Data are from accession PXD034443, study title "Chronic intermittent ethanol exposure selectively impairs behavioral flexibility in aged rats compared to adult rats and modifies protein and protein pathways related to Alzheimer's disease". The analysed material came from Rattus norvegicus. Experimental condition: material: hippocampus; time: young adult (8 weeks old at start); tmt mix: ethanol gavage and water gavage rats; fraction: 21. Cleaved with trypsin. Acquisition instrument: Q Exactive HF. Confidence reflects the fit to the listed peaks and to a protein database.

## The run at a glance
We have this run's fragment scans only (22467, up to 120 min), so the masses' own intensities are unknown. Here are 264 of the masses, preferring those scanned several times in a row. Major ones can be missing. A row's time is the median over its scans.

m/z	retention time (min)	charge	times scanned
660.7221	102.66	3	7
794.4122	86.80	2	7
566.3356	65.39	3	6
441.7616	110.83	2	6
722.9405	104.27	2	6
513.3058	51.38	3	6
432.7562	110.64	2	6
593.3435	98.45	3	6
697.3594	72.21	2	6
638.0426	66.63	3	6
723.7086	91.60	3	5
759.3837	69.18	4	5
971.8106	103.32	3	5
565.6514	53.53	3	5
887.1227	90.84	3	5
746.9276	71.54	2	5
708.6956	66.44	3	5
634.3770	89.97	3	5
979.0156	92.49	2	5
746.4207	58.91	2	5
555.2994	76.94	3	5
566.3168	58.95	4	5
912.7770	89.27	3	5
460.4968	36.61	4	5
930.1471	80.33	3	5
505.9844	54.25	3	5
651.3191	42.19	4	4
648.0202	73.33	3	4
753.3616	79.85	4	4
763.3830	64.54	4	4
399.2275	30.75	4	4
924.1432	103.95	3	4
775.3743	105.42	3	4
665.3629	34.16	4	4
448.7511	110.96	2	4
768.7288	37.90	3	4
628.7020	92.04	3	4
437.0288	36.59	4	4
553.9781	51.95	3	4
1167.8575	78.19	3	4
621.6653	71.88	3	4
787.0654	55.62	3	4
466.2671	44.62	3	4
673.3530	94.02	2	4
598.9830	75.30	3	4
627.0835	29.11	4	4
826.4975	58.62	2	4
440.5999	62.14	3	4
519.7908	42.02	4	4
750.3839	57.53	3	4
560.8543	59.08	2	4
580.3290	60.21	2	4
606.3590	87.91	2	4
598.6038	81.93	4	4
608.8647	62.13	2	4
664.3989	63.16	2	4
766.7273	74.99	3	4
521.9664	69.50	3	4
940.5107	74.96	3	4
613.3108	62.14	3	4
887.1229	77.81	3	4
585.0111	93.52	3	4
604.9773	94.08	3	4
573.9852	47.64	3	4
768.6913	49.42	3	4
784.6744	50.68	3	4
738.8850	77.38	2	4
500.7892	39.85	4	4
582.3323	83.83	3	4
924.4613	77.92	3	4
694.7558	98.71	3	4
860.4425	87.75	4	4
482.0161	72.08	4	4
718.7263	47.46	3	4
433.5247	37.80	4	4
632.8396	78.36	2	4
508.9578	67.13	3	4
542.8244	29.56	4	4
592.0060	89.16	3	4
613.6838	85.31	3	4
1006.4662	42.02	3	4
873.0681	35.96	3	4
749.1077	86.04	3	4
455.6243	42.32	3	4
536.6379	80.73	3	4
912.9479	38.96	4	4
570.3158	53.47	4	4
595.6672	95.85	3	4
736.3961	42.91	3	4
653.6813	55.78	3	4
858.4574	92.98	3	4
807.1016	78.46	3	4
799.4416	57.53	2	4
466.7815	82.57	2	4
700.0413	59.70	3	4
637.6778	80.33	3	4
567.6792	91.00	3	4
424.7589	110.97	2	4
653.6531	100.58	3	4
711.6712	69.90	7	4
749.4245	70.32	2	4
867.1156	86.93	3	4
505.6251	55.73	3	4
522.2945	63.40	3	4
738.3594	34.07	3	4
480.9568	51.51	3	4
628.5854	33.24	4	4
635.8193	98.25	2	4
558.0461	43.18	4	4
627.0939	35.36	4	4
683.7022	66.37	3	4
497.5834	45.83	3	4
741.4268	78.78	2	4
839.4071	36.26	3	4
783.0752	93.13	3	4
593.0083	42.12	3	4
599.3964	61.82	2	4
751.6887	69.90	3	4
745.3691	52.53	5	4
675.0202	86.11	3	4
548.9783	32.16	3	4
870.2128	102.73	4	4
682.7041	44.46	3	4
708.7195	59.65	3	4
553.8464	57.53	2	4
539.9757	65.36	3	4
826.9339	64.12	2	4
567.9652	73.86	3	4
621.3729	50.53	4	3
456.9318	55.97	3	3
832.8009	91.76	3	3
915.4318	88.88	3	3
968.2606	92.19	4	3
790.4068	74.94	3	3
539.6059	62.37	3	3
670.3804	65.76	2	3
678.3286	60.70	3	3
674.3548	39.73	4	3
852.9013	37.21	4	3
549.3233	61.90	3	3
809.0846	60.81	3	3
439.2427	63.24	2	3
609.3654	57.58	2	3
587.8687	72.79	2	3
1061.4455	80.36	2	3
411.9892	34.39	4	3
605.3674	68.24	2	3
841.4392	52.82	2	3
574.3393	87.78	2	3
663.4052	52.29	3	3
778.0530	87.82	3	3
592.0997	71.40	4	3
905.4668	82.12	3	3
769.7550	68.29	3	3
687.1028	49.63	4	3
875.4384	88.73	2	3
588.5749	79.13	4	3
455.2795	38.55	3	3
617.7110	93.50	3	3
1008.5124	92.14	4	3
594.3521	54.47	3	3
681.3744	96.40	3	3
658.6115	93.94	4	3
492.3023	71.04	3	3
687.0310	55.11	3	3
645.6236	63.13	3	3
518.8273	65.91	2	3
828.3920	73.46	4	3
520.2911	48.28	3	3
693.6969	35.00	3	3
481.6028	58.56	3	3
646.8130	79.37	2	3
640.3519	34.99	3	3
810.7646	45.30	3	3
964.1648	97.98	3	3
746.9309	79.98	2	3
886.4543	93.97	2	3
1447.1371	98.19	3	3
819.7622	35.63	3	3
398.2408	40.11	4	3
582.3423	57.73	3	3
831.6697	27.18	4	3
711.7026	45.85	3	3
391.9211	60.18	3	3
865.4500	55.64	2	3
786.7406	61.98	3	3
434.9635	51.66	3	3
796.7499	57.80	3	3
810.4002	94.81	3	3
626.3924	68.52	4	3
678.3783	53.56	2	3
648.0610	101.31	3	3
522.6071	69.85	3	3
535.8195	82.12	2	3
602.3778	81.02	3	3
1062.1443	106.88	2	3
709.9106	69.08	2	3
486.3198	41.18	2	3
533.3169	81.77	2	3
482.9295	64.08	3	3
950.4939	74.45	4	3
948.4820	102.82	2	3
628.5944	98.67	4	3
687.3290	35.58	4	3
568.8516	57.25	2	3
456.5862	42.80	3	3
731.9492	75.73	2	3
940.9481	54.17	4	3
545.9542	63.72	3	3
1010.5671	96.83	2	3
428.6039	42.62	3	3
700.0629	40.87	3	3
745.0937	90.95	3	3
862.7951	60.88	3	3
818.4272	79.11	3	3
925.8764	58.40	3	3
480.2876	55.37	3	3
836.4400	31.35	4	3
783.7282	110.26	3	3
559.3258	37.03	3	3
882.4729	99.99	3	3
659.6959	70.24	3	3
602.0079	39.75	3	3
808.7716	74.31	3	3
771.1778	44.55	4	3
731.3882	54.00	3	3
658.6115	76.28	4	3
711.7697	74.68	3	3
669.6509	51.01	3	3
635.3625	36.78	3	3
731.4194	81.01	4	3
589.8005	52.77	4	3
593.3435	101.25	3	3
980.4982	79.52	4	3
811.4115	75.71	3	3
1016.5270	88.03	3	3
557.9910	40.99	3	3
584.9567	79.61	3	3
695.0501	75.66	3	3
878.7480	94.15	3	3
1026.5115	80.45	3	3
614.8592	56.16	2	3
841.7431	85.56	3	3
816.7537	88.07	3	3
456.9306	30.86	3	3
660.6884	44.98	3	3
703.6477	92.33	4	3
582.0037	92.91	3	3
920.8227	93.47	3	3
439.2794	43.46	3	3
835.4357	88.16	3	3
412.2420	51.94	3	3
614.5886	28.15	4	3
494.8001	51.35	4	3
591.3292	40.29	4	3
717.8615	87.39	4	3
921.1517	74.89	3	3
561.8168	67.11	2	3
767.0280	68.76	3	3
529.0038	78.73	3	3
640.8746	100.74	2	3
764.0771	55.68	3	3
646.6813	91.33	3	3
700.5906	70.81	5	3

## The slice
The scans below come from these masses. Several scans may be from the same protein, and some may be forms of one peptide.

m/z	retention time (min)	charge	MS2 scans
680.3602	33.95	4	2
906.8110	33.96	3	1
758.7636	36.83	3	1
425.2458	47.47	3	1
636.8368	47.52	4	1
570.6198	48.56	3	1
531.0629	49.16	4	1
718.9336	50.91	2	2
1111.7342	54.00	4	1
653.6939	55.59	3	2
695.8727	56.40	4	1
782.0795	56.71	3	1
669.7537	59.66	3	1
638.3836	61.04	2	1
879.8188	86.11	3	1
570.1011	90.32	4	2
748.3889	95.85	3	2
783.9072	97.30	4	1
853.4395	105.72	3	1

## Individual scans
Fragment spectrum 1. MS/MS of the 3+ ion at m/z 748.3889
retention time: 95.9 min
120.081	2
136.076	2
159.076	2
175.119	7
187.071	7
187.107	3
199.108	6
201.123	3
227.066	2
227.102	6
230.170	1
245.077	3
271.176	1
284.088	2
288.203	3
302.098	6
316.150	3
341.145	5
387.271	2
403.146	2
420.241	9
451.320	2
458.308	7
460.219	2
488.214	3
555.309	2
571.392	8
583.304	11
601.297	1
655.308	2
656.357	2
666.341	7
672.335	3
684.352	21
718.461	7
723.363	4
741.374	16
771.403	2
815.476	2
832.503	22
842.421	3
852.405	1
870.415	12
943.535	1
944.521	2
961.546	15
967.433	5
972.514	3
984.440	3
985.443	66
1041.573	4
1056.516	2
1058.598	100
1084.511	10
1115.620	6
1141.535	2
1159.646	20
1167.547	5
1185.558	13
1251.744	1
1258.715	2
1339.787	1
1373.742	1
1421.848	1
Fragment matches: 120.081: imm(F), 136.076: imm(Y), 159.076: int. TG, 175.119: y1, 187.071: int. GE, 199.108: int. TP, 201.123: int. VT, 227.066: int. ED-H2O, 227.102: int. PE, 245.077: int. ED, 271.176: y2-NH3, 284.088: int. GED-H2O, 288.203: y2, 302.098: int. GED, 316.150: int. DVT, 341.145: int. PEN, 387.271: y3, 403.146: int. TGED, 420.241: b1, 458.308: y4, 488.214: int. PENF, 555.309: a2, 571.392: y5, 583.304: b2, 601.297: int. PENFL, 656.357: a3, 666.341: b3-H2O, 672.335: int. PENFLA, 684.352: b3, 718.461: y6, 723.363: b4-H2O, 741.374: b4, 771.403: y14-H2O^2, 815.476: y7-NH3, 832.503: y7, 842.421: a5, 852.405: b5-H2O, 870.415: b5, 943.535: y8-H2O, 944.521: y8-NH3, 961.546: y8, 967.433: b6-H2O, 985.443: b6, 1041.573: y9-NH3, 1056.516: a7, 1058.598: y9, 1084.511: b7, 1159.646: y10, 1167.547: b8-H2O, 1185.558: b8, 1258.715: y11, 1373.742: y12
First choice: [+304.2071]-DYTGEDVTPENFLAVLR
Estimated probability: 0.99
Next best: none
Source protein: Legumain (Lgmn, Q9R0J8)

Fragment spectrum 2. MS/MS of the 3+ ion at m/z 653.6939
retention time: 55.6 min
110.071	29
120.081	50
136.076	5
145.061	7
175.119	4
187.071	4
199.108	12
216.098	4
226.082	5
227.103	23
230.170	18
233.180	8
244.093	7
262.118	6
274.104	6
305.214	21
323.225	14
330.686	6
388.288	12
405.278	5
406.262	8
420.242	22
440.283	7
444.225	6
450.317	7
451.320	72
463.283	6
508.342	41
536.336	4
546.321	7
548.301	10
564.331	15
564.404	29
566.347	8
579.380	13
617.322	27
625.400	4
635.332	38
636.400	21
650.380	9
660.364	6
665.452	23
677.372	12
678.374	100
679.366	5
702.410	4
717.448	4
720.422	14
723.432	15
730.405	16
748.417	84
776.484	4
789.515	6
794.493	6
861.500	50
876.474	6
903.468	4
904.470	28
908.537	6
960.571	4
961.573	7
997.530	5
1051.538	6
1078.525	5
Fragment matches: 120.081: imm(F), 305.214: whole tag, 406.262: b1, 451.320: y1, 463.283: b2, 536.336: a3, 546.321: b3-H2O, 564.331: b3, 564.404: y2, 650.380: a4, 660.364: b4-H2O, 665.452: y3, 678.374: b4, 776.484: y4-H2O, 794.493: y4, 876.474: a6, 904.470: b6, 908.537: y5, 1051.538: b7
First choice: [+304.2071]-TGTNPEFNETLK[+304.2071]
Estimated probability: 0.99
Next best: none
Source protein: Synaptotagmin-like protein 5 (Sytl5, Q812E4)

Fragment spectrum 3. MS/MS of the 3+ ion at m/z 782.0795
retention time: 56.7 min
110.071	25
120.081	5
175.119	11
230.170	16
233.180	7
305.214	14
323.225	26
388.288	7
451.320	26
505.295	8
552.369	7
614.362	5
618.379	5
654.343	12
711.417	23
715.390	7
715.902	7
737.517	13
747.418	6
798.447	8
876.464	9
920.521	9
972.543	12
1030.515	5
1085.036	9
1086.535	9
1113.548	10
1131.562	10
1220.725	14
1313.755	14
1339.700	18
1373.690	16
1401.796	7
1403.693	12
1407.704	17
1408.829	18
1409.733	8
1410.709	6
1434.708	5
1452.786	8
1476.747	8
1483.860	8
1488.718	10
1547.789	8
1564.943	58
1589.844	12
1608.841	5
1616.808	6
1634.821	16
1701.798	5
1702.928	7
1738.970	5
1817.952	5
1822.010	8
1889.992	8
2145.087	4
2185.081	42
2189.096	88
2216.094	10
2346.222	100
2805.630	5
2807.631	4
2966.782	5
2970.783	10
Fragment matches: 175.119: y1, 305.214: whole tag, 323.225: b3^2, 614.362: y6, 711.417: y7, 798.447: y8, 972.543: b6
First choice: [+304.2071]-LARPDDLETC[+57.0215]ASPPTLAGR
Estimated probability: 0.90
Next best: none
Source protein: Leucine-rich repeat and fibronectin type-III domain-containing protein 4 (Lrfn4, D4ABX8)

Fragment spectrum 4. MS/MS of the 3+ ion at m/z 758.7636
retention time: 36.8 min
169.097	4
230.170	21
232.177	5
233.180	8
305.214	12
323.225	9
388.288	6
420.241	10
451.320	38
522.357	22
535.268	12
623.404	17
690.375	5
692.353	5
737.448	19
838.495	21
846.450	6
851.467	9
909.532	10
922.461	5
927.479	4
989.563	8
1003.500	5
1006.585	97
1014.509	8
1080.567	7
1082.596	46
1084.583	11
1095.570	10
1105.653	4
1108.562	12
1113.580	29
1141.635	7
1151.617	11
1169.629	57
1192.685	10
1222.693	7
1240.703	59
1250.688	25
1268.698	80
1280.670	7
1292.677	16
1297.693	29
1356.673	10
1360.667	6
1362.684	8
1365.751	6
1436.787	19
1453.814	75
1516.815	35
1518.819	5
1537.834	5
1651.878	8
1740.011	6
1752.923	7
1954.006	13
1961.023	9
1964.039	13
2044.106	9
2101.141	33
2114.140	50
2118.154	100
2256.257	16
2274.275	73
Fragment matches: 169.097: int. PA, 305.214: whole tag, 420.241: b1, 451.320: y1, 522.357: y2, 535.268: b2, 623.404: y3, 737.448: y4, 838.495: y5, 909.532: y6, 989.563: y7-NH3, 1006.585: y7, 1082.596: b4, 1105.653: y8, 1141.635: a5, 1151.617: b5-H2O, 1169.629: b5, 1192.685: y9, 1240.703: a6, 1250.688: b6-H2O, 1268.698: b6, 1365.751: b7, 1436.787: b8, 1537.834: b9, 1651.878: b10, 1740.011: y11, 1752.923: b11, 2274.275: precursor
First choice: [+304.2071]-DDK[+304.2071]DSVPATNTAK[+304.2071]
Estimated probability: 0.99
Next best: none
Source protein: Myosin Vb (Myo5b, A0ABK0L669)

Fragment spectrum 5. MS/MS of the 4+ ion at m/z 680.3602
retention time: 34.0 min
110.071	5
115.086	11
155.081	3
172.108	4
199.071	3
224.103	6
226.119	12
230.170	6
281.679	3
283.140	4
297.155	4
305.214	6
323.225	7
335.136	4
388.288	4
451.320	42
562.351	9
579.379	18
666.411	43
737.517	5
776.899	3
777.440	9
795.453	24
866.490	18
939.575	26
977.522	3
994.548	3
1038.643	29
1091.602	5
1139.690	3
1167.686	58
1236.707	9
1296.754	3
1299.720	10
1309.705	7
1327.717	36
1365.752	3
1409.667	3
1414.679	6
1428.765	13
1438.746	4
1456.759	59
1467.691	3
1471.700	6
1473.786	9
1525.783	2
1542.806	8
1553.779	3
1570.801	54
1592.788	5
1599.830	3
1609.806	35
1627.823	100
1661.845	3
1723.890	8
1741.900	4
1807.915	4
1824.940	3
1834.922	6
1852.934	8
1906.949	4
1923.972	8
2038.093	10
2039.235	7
Fragment matches: 155.081: int. GP, 226.119: int. PQ, 281.679: y2-NH3^2, 283.140: int. GPQ, 297.155: int. PQA, 305.214: whole tag, 451.320: y1, 562.351: y2-NH3, 579.379: y2, 666.411: y3, 737.517: b1, 776.899: b8-H2O^2, 777.440: y4-H2O, 795.453: y4, 866.490: y5, 939.575: b3, 977.522: y6-NH3, 994.548: y6, 1038.643: b4, 1091.602: y7, 1139.690: a5, 1167.686: b5, 1299.720: a6, 1309.705: b6-H2O, 1327.717: b6, 1428.765: a7, 1438.746: b7-H2O, 1456.759: b7, 1542.806: a8, 1553.779: b8-NH3, 1570.801: b8, 1599.830: a9, 1609.806: b9-H2O, 1627.823: b9, 1824.940: a11, 1834.922: b11-H2O, 1852.934: b11, 1906.949: b12-NH3, 1923.972: b12
First choice: [+304.2071]-K[+304.2071]SDVEC[+57.0215]ENGPQAESQK[+304.2071]
Estimated probability: 0.99
Next best: none
Source protein: Enhancer trap locus 4 (Etl4, A0A8I6GEH8)

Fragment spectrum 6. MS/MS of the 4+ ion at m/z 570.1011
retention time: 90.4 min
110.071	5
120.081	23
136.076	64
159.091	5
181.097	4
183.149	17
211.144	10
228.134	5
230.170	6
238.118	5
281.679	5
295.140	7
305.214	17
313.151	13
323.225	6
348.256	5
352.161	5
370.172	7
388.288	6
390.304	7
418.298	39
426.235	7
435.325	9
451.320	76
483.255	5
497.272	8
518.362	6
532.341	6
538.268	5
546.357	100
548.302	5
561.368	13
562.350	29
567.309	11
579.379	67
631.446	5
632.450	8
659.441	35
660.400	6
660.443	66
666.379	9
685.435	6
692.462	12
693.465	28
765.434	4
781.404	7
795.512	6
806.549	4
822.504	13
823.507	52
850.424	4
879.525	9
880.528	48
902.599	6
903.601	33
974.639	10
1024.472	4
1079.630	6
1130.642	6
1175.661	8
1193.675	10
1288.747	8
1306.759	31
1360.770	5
Fragment matches: 136.076: imm(Y), 183.149: int. PI-CO, 211.144: int. PI, 228.134: int. NI, 281.679: y2-NH3^2, 295.140: int. PTN-H2O, 305.214: whole tag, 313.151: int. PTN, 370.172: int. GPTN, 390.304: a1, 418.298: b1, 426.235: int. PTNI, 451.320: y1, 497.272: int. PTNIA, 518.362: a2, 546.357: b2, 561.368: y2-H2O, 562.350: y2-NH3, 579.379: y2, 631.446: a3, 659.441: b3, 692.462: y3, 822.504: b4, 879.525: b5, 902.599: y5
First choice: [+304.2071]-LQLYGPTNIAPIIQK[+304.2071]
Estimated probability: 0.99
Next best: none
Source protein: Copine 4 (Cpne4, A0ABK0LVU1)

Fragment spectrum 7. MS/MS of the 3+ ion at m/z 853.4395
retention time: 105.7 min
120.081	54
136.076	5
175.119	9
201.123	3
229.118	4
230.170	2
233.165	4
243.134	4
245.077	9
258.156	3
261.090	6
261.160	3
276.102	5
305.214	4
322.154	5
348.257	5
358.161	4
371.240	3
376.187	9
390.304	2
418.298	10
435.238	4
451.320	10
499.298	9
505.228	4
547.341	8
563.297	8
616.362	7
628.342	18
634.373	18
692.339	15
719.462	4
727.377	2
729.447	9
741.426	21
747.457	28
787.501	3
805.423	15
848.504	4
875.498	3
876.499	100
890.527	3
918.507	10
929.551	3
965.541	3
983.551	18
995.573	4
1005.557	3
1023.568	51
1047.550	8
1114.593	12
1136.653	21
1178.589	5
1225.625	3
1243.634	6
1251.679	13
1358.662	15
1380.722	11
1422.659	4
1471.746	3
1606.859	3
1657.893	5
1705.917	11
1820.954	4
Fragment matches: 120.081: imm(F), 175.119: y1, 201.123: int. SL, 229.118: int. LD, 233.165: int. FL-CO, 243.134: int. LE, 245.077: int. DE, 258.156: y2-CH4SO, 261.090: int. EM, 261.160: int. FL, 305.214: whole tag, 322.154: y2, 358.161: int. LDE, 371.240: y3-CH4SO, 376.187: int. FLD, 390.304: a1, 418.298: b1, 435.238: y3, 499.298: y4-CH4SO, 505.228: int. EFLD, 547.341: b2, 563.297: y4, 616.362: b3-H2O, 628.342: y5-CH4SO, 634.373: b3, 692.339: y5, 719.462: a4, 729.447: b4-H2O, 741.426: y6-CH4SO, 747.457: b4, 805.423: y6, 848.504: a5, 876.499: b5, 918.507: y7, 983.551: y8-CH4SO, 995.573: a6, 1005.557: b6-H2O, 1023.568: b6, 1047.550: y8, 1114.593: y9-CH4SO, 1136.653: b7, 1178.589: y9, 1243.634: y10-CH4SO, 1251.679: b8, 1358.662: y11-CH4SO, 1380.722: b9, 1422.659: y11, 1471.746: y12-CH4SO
First choice: [+304.2071]-IESLEFLDEMELLEQLM[+15.9949]R
Estimated probability: 0.99
Next best: none
Source protein: Leucine carboxyl methyltransferase 1 (Lcmt1, Q6P4Z6)

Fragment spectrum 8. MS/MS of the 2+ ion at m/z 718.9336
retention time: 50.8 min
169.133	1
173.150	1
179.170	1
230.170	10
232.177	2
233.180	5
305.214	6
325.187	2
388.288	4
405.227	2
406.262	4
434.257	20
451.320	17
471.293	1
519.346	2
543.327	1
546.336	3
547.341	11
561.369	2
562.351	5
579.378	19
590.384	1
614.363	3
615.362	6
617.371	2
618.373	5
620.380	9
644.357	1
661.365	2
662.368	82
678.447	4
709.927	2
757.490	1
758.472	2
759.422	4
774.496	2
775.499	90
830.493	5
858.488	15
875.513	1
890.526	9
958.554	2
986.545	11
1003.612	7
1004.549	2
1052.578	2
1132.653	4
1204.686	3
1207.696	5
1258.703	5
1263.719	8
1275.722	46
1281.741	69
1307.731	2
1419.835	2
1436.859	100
Fragment matches: 305.214: whole tag, 325.187: int. PVQ, 406.262: a1, 434.257: b1, 451.320: y1, 519.346: a2, 547.341: b2, 561.369: y2-H2O, 562.351: y2-NH3, 579.378: y2, 644.357: b3-H2O, 662.368: b3, 678.447: y3, 709.927: precursor-H2O^2, 757.490: y4-H2O, 758.472: y4-NH3, 759.422: b4, 775.499: y4, 830.493: a5, 858.488: b5, 890.526: y5, 958.554: a6, 986.545: b6, 1003.612: y6, 1436.859: precursor
First choice: [+304.2071]-ELDPVQK[+304.2071]
Estimated probability: 0.99
Next best: none
Source protein: ATP synthase peripheral stalk subunit F6, mitochondrial (Atp5pf, P21571)

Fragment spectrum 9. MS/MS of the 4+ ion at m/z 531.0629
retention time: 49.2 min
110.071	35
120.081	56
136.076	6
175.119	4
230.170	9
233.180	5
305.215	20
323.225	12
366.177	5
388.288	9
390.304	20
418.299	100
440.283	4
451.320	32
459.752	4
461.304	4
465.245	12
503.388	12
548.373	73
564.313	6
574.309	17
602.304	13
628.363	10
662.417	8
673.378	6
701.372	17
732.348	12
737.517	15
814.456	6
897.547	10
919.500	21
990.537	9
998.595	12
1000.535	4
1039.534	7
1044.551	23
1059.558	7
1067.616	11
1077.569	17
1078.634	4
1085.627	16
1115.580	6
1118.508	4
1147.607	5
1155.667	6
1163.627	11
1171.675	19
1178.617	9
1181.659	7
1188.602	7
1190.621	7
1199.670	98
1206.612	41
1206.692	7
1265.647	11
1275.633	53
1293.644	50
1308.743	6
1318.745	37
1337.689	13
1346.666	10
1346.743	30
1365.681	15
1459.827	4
Fragment matches: 120.081: imm(F), 305.215: whole tag, 451.320: y1, 548.373: y2, 662.417: y3, 737.517: b1, 897.547: b2, 998.595: b3, 1067.616: b4-H2O, 1085.627: b4, 1171.675: a5, 1181.659: b5-H2O, 1199.670: b5, 1318.745: a6, 1346.743: b6, 1459.827: b7
First choice: [+304.2071]-K[+304.2071]C[+57.0215]TSNFLNPK[+304.2071]
Estimated probability: 0.99
Next best: none
Source protein: Sortilin (Sort1, O54861)

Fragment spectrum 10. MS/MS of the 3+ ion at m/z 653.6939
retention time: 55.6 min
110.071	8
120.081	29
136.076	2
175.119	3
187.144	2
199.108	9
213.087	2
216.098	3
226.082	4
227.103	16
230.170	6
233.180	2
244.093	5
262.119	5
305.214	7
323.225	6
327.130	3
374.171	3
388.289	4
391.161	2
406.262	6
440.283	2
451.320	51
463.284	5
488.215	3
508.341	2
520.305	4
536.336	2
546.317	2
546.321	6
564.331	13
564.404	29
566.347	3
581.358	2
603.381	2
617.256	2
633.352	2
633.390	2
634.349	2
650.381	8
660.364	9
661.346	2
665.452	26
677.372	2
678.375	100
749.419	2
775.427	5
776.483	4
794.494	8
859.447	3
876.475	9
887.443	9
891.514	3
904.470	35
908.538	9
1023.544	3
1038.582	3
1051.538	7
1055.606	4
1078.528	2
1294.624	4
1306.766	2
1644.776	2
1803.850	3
Same precursor as scan 2 and at about the same time. Shared peaks include that scan's b4, b6, b7, y1, y2, y3, y4 and y5.
Fragment matches: 120.081: imm(F), 199.108: int. PE-CO, 216.098: int. TN, 226.082: int. NE-H2O, 227.103: int. PE, 244.093: int. NE, 262.119: int. FN, 305.214: whole tag, 374.171: int. PEF, 391.161: int. EFN, 406.262: b1, 451.320: y1, 463.284: b2, 488.215: int. NPEF, 536.336: a3, 546.321: b3-H2O, 564.331: b3, 564.404: y2, 617.256: int. PEFNE, 650.381: a4, 660.364: b4-H2O, 661.346: b4-NH3, 665.452: y3, 678.375: b4, 775.427: b5, 776.483: y4-H2O, 794.494: y4, 876.475: a6, 887.443: b6-NH3, 891.514: y5-NH3, 904.470: b6, 908.538: y5, 1023.544: a7, 1038.582: y6-NH3, 1051.538: b7, 1055.606: y6, 1294.624: b9
First choice: [+304.2071]-TGTNPEFNETLK[+304.2071]
Estimated probability: 0.99
Next best: none
Source protein: Synaptotagmin-like protein 5 (Sytl5, Q812E4)

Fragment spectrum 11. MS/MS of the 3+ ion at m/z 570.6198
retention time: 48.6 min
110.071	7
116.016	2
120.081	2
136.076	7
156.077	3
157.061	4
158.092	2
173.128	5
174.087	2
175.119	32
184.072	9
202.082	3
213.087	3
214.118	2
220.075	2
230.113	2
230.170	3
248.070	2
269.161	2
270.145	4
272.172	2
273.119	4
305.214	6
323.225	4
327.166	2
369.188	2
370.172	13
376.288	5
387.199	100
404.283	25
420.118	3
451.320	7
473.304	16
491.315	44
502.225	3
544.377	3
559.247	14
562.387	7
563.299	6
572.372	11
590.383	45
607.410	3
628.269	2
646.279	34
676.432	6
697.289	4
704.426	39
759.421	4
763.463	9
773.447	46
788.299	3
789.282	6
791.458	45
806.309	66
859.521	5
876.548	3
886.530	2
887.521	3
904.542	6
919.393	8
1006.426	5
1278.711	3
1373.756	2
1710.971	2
Fragment matches: 158.092: y1-NH3, 174.087: int. NS-CO, 175.119: y1, 184.072: int. NS-H2O, 202.082: int. NS, 213.087: int. DP, 214.118: int. VN, 220.075: int. C[+57.0215]S-CO, 248.070: int. C[+57.0215]S, 273.119: y2-NH3, 305.214: whole tag, 369.188: y3-H2O, 370.172: y3-NH3, 376.288: a1, 387.199: y3, 404.283: b1, 420.118: int. C[+57.0215]SGD, 473.304: b2-H2O, 491.315: b2, 502.225: y4, 559.247: y5, 562.387: a3, 572.372: b3-H2O, 590.383: b3, 628.269: y6-H2O, 646.279: y6, 676.432: a4, 704.426: b4, 763.463: a5, 773.447: b5-H2O, 788.299: y7-H2O, 789.282: y7-NH3, 791.458: b5, 806.309: y7, 876.548: a6, 886.530: b6-H2O, 887.521: b6-NH3, 904.542: b6, 919.393: y8, 1006.426: y9
First choice: [+304.2071]-VSVNSLC[+57.0215]SGDPDR
Estimated probability: 0.99
Next best: none
Source protein: Copine 4 (Cpne4, A0ABK0LVU1)

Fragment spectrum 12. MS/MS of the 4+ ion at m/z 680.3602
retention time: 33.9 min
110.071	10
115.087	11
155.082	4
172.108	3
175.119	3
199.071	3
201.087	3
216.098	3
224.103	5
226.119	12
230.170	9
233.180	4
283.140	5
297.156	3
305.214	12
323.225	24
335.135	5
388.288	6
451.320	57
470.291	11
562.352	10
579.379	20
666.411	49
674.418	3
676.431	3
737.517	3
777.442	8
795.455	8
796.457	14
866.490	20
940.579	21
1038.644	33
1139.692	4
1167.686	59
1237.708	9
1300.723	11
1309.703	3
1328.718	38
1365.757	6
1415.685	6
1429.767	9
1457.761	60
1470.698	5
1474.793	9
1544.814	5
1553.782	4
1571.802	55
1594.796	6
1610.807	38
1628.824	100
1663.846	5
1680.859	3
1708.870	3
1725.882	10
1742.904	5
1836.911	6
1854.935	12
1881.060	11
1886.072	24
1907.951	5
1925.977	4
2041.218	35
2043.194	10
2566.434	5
Same precursor as scan 5 and at about the same time. The peaks in common include that scan's b1, b4, b5, y1, y2, y3, y4 and y5.
Fragment matches: 283.140: int. GPQ, 297.156: int. PQA, 305.214: whole tag, 451.320: y1, 470.291: b3^2, 562.352: y2-NH3, 579.379: y2, 666.411: y3, 737.517: b1, 777.442: y4-H2O, 795.455: y4, 866.490: y5, 1038.644: b4, 1139.692: a5, 1167.686: b5, 1309.703: b6-H2O, 1553.782: b8-NH3, 1610.807: b9-NH3
First choice: [+304.2071]-K[+304.2071]SDVEC[+57.0215]ENGPQAESQK[+304.2071]
Estimated probability: 0.99
Next best: none
Source protein: Enhancer trap locus 4 (Etl4, A0A8I6GEH8)

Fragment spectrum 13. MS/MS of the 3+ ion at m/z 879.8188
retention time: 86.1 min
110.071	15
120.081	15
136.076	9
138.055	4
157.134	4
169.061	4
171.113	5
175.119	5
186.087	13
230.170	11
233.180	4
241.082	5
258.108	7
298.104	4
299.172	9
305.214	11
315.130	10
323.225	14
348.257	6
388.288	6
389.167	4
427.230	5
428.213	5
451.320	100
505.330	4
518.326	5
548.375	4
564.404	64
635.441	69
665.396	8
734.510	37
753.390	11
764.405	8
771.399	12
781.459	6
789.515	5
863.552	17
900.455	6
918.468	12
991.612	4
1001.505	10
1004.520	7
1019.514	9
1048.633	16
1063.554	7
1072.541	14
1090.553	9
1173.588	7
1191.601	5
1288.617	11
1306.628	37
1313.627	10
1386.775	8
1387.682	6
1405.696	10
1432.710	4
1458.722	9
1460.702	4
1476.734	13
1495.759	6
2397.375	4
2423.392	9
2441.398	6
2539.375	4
Fragment matches: 120.081: imm(F), 171.113: b2, 186.087: int. GQ, 258.108: int. QE, 299.172: b3, 305.214: whole tag, 315.130: int. GQE, 389.167: int. TATD, 427.230: b5, 428.213: int. LGQE, 451.320: y1, 564.404: y2, 635.441: y3, 734.510: y4, 753.390: b9-H2O, 771.399: b9, 863.552: y5, 900.455: b10-H2O, 918.468: b10, 991.612: y6, 1001.505: b11-H2O, 1019.514: b11, 1048.633: y7, 1072.541: b12-H2O, 1090.553: b12, 1173.588: b13-H2O, 1191.601: b13, 1288.617: b14-H2O, 1306.628: b14, 1387.682: b15-H2O, 1405.696: b15, 1458.722: b16-H2O, 1476.734: b16
First choice: IGQGASGTVFTATDVALGQEVAIK[+304.2071]
Estimated probability: 0.99
Next best: none
Source protein: Serine/threonine-protein kinase PAK 2 (Pak2, Q64303)

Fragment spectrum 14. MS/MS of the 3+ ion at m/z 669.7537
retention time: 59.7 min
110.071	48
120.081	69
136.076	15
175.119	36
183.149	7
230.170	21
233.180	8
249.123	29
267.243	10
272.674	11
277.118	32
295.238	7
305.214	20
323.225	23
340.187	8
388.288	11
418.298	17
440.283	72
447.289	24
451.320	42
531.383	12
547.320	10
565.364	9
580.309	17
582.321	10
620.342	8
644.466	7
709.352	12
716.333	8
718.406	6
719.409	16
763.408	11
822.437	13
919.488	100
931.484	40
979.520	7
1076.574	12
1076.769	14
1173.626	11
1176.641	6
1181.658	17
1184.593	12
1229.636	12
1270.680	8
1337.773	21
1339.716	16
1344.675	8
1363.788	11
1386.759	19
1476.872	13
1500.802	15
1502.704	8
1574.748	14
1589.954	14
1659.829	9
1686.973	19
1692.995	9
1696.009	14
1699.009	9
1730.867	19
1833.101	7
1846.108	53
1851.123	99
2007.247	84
Fragment matches: 175.119: y1, 305.214: whole tag, 418.298: b1, 531.383: b2, 547.320: y5, 644.466: b3, 931.484: y9, 1076.769: b4, 1363.788: y10, 1476.872: y11, 1589.954: y12, 2007.247: precursor
First choice: [+304.2071]-LIIK[+304.2071]PASEGTTLR
Estimated probability: 0.90
Next best: none
Source protein: Double-strand break repair protein MRE11 (Mre11, Q9JIM0)

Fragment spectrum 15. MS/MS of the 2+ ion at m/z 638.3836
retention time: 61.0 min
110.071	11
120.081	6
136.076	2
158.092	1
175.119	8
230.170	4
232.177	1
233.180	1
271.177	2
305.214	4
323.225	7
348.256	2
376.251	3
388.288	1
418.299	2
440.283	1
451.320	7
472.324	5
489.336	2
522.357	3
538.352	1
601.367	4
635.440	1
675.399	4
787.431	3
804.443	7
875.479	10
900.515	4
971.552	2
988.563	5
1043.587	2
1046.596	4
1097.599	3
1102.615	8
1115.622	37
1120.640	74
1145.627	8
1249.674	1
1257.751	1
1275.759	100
Fragment matches: 158.092: y1-NH3, 175.119: y1, 271.177: y2-NH3, 305.214: whole tag, 348.256: a1, 376.251: b1, 472.324: y4, 489.336: b2, 601.367: y5, 675.399: b4, 787.431: y7, 804.443: b5, 875.479: b6, 900.515: y8, 988.563: b7, 1275.759: precursor
First choice: [+304.2071]-ALGEEALLR
Estimated probability: 0.99
Next best: none
Source protein: SEC14-like protein 1 (Sec14l1, A6HL08)

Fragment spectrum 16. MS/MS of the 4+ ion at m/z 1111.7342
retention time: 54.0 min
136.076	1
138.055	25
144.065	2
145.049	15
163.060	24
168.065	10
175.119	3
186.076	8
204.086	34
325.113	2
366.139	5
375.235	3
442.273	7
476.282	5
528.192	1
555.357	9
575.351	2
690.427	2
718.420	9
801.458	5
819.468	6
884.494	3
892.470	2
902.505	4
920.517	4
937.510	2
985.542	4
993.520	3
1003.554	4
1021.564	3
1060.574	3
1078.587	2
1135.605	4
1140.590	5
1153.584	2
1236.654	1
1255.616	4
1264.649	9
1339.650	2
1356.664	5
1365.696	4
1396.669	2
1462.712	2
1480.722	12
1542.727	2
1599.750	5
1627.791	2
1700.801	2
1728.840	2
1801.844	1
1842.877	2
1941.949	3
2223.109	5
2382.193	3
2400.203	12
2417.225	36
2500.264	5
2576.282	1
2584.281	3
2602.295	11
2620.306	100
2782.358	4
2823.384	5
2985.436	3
Fragment matches: 136.076: imm(Y), 138.055: oxonium HexNAc fragment, 144.065: oxonium HexNAc fragment, 168.065: oxonium HexNAc-2H2O, 175.119: y1, 186.076: oxonium HexNAc-H2O, 204.086: oxonium HexNAc, 366.139: oxonium HexHexNAc, 375.235: y3, 442.273: b1, 476.282: y4, 528.192: oxonium Hex2HexNAc, 555.357: b2, 575.351: y5, 690.427: a3, 718.420: b3, 801.458: b4-H2O, 819.468: b4, 902.505: b5-H2O, 920.517: b5, 937.510: y8, 1003.554: b6-H2O, 1021.564: b6, 1060.574: b7-H2O, 1078.587: b7, 1135.605: b8, 1153.584: y10, 1236.654: a9, 1264.649: b9, 1339.650: y12, 1365.696: b10, 1396.669: y13, 1462.712: b11-H2O, 1480.722: b11, 1627.791: b12, 1728.840: b13, 1842.877: b14, 1941.949: b15, 2417.225: Y0, 2620.306: Y1, 2823.384: Y2, 2985.436: Y3
First choice: [+304.2071]-HLYTTTGGETDFTN[+2026.6870]VTSLR
Estimated probability: 0.90
Next best: none
Source protein: Sortilin (Sort1, O54861)

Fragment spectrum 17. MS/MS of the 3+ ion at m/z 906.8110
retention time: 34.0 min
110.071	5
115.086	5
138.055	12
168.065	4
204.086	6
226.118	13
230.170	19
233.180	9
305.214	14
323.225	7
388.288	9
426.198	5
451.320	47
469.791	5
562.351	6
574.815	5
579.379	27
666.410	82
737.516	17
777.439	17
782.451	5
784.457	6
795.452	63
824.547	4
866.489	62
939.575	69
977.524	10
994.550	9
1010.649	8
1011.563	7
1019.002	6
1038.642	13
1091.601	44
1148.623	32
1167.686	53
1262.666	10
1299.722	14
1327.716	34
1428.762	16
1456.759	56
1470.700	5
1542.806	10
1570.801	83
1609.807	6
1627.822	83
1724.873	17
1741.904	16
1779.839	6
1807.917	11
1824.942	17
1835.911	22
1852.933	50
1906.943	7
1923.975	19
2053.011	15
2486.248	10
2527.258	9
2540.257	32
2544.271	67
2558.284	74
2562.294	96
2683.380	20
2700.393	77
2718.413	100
The same neutral mass as scan 5, in a different charge state and at about the same time. Recurring here: scan 5's b12, y1, y2, y3, y4, y5, y6 and y7.
Fragment matches: 226.118: int. PQ, 305.214: whole tag, 426.198: int. PQAE, 451.320: y1, 562.351: y2-NH3, 574.815: y8^2, 579.379: y2, 666.410: y3, 737.516: b1, 777.439: y4-H2O, 795.452: y4, 824.547: b2, 866.489: y5, 939.575: b3, 977.524: y6-NH3, 994.550: y6, 1010.649: a4, 1038.642: b4, 1091.601: y7, 1148.623: y8, 1167.686: b5, 1262.666: y9, 1299.722: a6, 1327.716: b6, 1428.762: a7, 1456.759: b7, 1542.806: a8, 1570.801: b8, 1609.807: b9-H2O, 1627.822: b9, 1724.873: b10, 1779.839: y13, 1824.942: a11, 1835.911: b11-NH3, 1852.933: b11, 1906.943: b12-NH3, 1923.975: b12, 2053.011: b13, 2718.413: precursor
First choice: [+304.2071]-K[+304.2071]SDVEC[+57.0215]ENGPQAESQK[+304.2071]
Estimated probability: 0.99
Next best: none
Source protein: Enhancer trap locus 4 (Etl4, A0A8I6GEH8)

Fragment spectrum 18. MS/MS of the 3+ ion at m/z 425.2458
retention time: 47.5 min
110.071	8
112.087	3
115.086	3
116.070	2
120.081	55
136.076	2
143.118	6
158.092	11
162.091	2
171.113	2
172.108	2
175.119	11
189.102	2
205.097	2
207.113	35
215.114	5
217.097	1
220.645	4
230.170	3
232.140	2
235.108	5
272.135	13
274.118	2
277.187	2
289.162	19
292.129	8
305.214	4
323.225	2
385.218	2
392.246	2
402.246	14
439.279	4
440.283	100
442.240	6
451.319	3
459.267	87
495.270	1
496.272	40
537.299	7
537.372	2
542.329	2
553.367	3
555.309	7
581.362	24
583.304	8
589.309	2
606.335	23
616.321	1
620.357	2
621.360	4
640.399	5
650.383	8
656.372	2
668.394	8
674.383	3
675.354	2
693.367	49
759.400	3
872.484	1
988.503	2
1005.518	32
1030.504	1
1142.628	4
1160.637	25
Fragment matches: 112.087: imm(R-NH3), 120.081: imm(F), 136.076: imm(Y), 143.118: int. GL-CO, 158.092: y1-NH3, 171.113: int. GL, 175.119: y1, 205.097: int. FG, 207.113: int. SF-CO, 215.114: y2-NH3, 217.097: int. SF-H2O, 232.140: y2, 235.108: int. SF, 272.135: y3-NH3, 274.118: int. SFG-H2O, 289.162: y3, 292.129: int. SFG, 305.214: whole tag, 385.218: y4-NH3, 402.246: y4, 442.240: y5-NH3, 459.267: y5, 553.367: a2, 581.362: b2, 589.309: y6-NH3, 606.335: y6, 640.399: a3, 650.383: b3-H2O, 668.394: b3, 675.354: y7-H2O, 693.367: y7, 872.484: b5
First choice: [+304.2071]-IYSFGLGGR
Estimated probability: 0.99
Next best: none
Source protein: Sortilin (Sort1, O54861)

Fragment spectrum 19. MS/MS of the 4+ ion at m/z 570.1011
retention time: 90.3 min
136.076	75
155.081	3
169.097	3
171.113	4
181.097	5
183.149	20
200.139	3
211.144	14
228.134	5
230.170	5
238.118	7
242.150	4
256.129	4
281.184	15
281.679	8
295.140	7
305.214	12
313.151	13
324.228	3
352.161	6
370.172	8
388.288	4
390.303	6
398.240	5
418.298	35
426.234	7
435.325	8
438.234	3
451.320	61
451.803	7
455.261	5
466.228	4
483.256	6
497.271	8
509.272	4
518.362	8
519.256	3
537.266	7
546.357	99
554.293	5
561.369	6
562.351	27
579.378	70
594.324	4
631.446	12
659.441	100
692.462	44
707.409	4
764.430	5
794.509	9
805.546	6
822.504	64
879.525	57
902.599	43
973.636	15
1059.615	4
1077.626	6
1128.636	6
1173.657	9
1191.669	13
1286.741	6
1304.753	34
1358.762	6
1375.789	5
Same precursor as scan 6 and at about the same time. Shared peaks include that scan's b2, b3, b4, b5, y1, y2, y3 and y5.
Fragment matches: 136.076: imm(Y), 155.081: int. GP, 169.097: int. AP, 183.149: int. PI-CO, 200.139: int. NI-CO, 211.144: int. PI, 228.134: int. NI, 238.118: int. GPT-H2O, 242.150: int. QL, 256.129: int. GPT, 281.679: y2-NH3^2, 295.140: int. PTN-H2O, 305.214: whole tag, 313.151: int. PTN, 324.228: int. PII, 370.172: int. GPTN, 390.303: a1, 418.298: b1, 426.234: int. PTNI, 451.320: y1, 451.803: y5^2, 497.271: int. PTNIA, 518.362: a2, 546.357: b2, 561.369: y2-H2O, 562.351: y2-NH3, 579.378: y2, 594.324: int. PTNIAP, 631.446: a3, 659.441: b3, 692.462: y3, 794.509: a4, 805.546: y4, 822.504: b4, 879.525: b5, 902.599: y5, 973.636: y6, 1059.615: b7-H2O, 1077.626: b7, 1173.657: b8-H2O, 1191.669: b8, 1286.741: b9-H2O, 1304.753: b9, 1358.762: b10-NH3, 1375.789: b10
First choice: [+304.2071]-LQLYGPTNIAPIIQK[+304.2071]
Estimated probability: 0.99
Next best: none
Source protein: Copine 4 (Cpne4, A0ABK0LVU1)

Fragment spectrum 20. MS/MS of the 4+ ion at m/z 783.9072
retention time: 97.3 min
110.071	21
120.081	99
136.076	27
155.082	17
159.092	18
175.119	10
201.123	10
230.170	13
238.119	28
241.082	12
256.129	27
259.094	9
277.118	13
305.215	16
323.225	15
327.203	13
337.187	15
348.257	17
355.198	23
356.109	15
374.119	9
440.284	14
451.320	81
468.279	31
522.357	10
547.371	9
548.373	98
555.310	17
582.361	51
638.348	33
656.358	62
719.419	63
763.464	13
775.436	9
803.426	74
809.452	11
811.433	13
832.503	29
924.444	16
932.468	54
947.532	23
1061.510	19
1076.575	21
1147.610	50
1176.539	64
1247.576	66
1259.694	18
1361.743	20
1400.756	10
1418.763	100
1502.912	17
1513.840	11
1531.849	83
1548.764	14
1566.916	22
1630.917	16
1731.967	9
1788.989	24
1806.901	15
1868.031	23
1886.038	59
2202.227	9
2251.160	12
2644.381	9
Fragment matches: 110.071: imm(H), 120.081: imm(F), 136.076: imm(Y), 155.082: int. PG, 201.123: int. TV, 238.119: int. PGT-H2O, 241.082: int. EE-H2O, 256.129: int. PGT, 259.094: int. EE, 277.118: int. FE, 305.215: whole tag, 355.198: int. PGTV, 356.109: int. EED-H2O, 374.119: int. EED, 440.284: a1, 451.320: y1, 468.279: b1, 555.310: b2, 582.361: y2, 638.348: b3-H2O, 656.358: b3, 719.419: y3, 775.436: a4, 803.426: b4, 832.503: y4, 932.468: b5, 947.532: y5, 1061.510: b6, 1076.575: y6, 1147.610: y7, 1176.539: b7, 1247.576: b8, 1361.743: y9, 1400.756: y10-H2O, 1418.763: y10, 1513.840: y11-H2O, 1531.849: y11, 1630.917: y12, 1731.967: y13, 1788.989: y14, 1868.031: y15-H2O, 1886.038: y15
First choice: [+304.2071]-YSTFEEDAPGTVIGTLAEDLHMK[+304.2071]
Estimated probability: 0.99
Next best: none
Source protein: Protocadherin-8 (Pcdh8, D3ZE55)

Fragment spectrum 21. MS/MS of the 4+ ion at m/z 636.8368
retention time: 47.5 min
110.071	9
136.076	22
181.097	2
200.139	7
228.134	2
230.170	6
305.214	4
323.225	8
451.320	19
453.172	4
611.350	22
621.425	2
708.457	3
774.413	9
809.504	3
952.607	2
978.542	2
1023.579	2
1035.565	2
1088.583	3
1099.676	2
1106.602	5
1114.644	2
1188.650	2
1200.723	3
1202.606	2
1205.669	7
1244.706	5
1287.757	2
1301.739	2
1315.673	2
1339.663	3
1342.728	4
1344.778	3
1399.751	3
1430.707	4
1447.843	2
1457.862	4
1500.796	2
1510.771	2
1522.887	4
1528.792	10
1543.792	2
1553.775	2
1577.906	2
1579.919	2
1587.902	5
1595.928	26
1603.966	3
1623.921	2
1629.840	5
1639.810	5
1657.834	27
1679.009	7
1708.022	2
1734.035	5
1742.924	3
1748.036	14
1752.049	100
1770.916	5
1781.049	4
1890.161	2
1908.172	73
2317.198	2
Fragment matches: 110.071: imm(H), 136.076: imm(Y), 305.214: whole tag, 451.320: y1, 453.172: int. HGEE, 611.350: y2, 774.413: y3, 1035.565: b7, 1088.583: b8-H2O, 1106.602: b8, 1188.650: b9-NH3, 1202.606: y7, 1205.669: b9, 1339.663: y8, 1342.728: b10, 1399.751: b11, 1500.796: a12, 1510.771: b12-H2O, 1528.792: b12, 1629.840: a13, 1639.810: b13-H2O, 1657.834: b13, 1742.924: a14, 1770.916: b14
First choice: [+304.2071]-NLDSTTVAVHGEEIYC[+57.0215]K[+304.2071]
Estimated probability: 0.99
Next best: none
Source protein: Cysteine and glycine-rich protein 1 (Csrp1, P47875)

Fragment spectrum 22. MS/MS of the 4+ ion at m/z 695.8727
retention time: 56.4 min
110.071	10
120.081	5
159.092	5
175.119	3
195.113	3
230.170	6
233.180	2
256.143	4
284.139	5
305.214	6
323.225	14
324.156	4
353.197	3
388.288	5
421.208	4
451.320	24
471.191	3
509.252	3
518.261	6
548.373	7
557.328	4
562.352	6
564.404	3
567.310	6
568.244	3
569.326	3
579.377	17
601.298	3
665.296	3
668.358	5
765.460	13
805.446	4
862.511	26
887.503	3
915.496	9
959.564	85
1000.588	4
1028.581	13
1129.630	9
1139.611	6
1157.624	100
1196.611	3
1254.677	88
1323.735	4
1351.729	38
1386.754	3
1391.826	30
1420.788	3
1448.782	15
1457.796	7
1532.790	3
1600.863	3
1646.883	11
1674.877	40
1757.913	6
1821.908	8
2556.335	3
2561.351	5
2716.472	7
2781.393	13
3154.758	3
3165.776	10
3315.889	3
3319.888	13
Fragment matches: 159.092: imm(W), 195.113: int. PP, 256.143: int. PW-CO, 284.139: int. PW, 305.214: whole tag, 324.156: int. EPP, 421.208: int. EPPP, 451.320: y1, 471.191: int. PPEM[+15.9949], 509.252: int. PPWQ, 518.261: int. PPPPE, 562.352: y2-NH3, 568.244: int. PPPEM[+15.9949], 579.377: y2, 665.296: int. PPPPEM[+15.9949], 765.460: y3, 862.511: y4, 887.503: a6, 915.496: b6, 959.564: y5, 1000.588: a7, 1028.581: b7, 1129.630: a8, 1139.611: b8-H2O, 1157.624: b8, 1254.677: b9, 1323.735: a10, 1351.729: b10, 1420.788: a11, 1448.782: b11, 1646.883: a13, 1674.877: b13, 1757.913: b14-CH4SO, 1821.908: b14
First choice: [+304.2071]-GGRPNEIEPPPPEM[+15.9949]PPWQK[+304.2071]
Estimated probability: 0.99
Next best: none
Source protein: Protein FAM98A (Fam98a, Q5FWT1)

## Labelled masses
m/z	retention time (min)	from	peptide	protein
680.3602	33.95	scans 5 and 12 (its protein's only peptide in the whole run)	[+304.2071]-K[+304.2071]SDVEC[+57.0215]ENGPQAESQK[+304.2071]	Etl4 (rests on one peptide)
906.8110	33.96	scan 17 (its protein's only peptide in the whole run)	[+304.2071]-K[+304.2071]SDVEC[+57.0215]ENGPQAESQK[+304.2071]	Etl4 (rests on one peptide)
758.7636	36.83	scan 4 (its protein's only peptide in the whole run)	[+304.2071]-DDK[+304.2071]DSVPATNTAK[+304.2071]	Myo5b (rests on one peptide)
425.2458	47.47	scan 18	[+304.2071]-IYSFGLGGR	Sort1
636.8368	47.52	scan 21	[+304.2071]-NLDSTTVAVHGEEIYC[+57.0215]K[+304.2071]	Csrp1
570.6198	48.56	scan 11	[+304.2071]-VSVNSLC[+57.0215]SGDPDR	Cpne4
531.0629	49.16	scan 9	[+304.2071]-K[+304.2071]C[+57.0215]TSNFLNPK[+304.2071]	Sort1
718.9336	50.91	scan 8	[+304.2071]-ELDPVQK[+304.2071]	Atp5pf
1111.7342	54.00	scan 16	[+304.2071]-HLYTTTGGETDFTN[+2026.6870]VTSLR	Sort1
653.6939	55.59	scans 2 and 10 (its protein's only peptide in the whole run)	[+304.2071]-TGTNPEFNETLK[+304.2071]	Sytl5 (rests on one peptide)
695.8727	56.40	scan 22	[+304.2071]-GGRPNEIEPPPPEM[+15.9949]PPWQK[+304.2071]	Fam98a
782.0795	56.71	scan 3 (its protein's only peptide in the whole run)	[+304.2071]-LARPDDLETC[+57.0215]ASPPTLAGR	Lrfn4 (rests on one peptide)
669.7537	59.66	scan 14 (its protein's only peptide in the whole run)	[+304.2071]-LIIK[+304.2071]PASEGTTLR	Mre11 (rests on one peptide)
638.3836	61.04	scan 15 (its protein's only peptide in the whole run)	[+304.2071]-ALGEEALLR	Sec14l1 (rests on one peptide)
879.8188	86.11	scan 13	IGQGASGTVFTATDVALGQEVAIK[+304.2071]	Pak2
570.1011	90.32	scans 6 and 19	[+304.2071]-LQLYGPTNIAPIIQK[+304.2071]	Cpne4
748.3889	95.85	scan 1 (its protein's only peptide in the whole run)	[+304.2071]-DYTGEDVTPENFLAVLR	Lgmn (rests on one peptide)
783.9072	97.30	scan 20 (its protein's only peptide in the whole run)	[+304.2071]-YSTFEEDAPGTVIGTLAEDLHMK[+304.2071]	Pcdh8 (rests on one peptide)
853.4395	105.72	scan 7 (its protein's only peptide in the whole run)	[+304.2071]-IESLEFLDEMELLEQLM[+15.9949]R	Lcmt1 (rests on one peptide)

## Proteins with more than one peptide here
- Scans 6, 11 and 19: 2 peptides of Copine 4 (Cpne4, A0ABK0LVU1). These scans cover residues 230-242 and 423-437 of its 575 residues.
- Scans 9, 16 and 18: 3 peptides of Sortilin (Sort1, O54861). These scans cover residues 301-309, 391-409 and 737-746 of its 825 residues.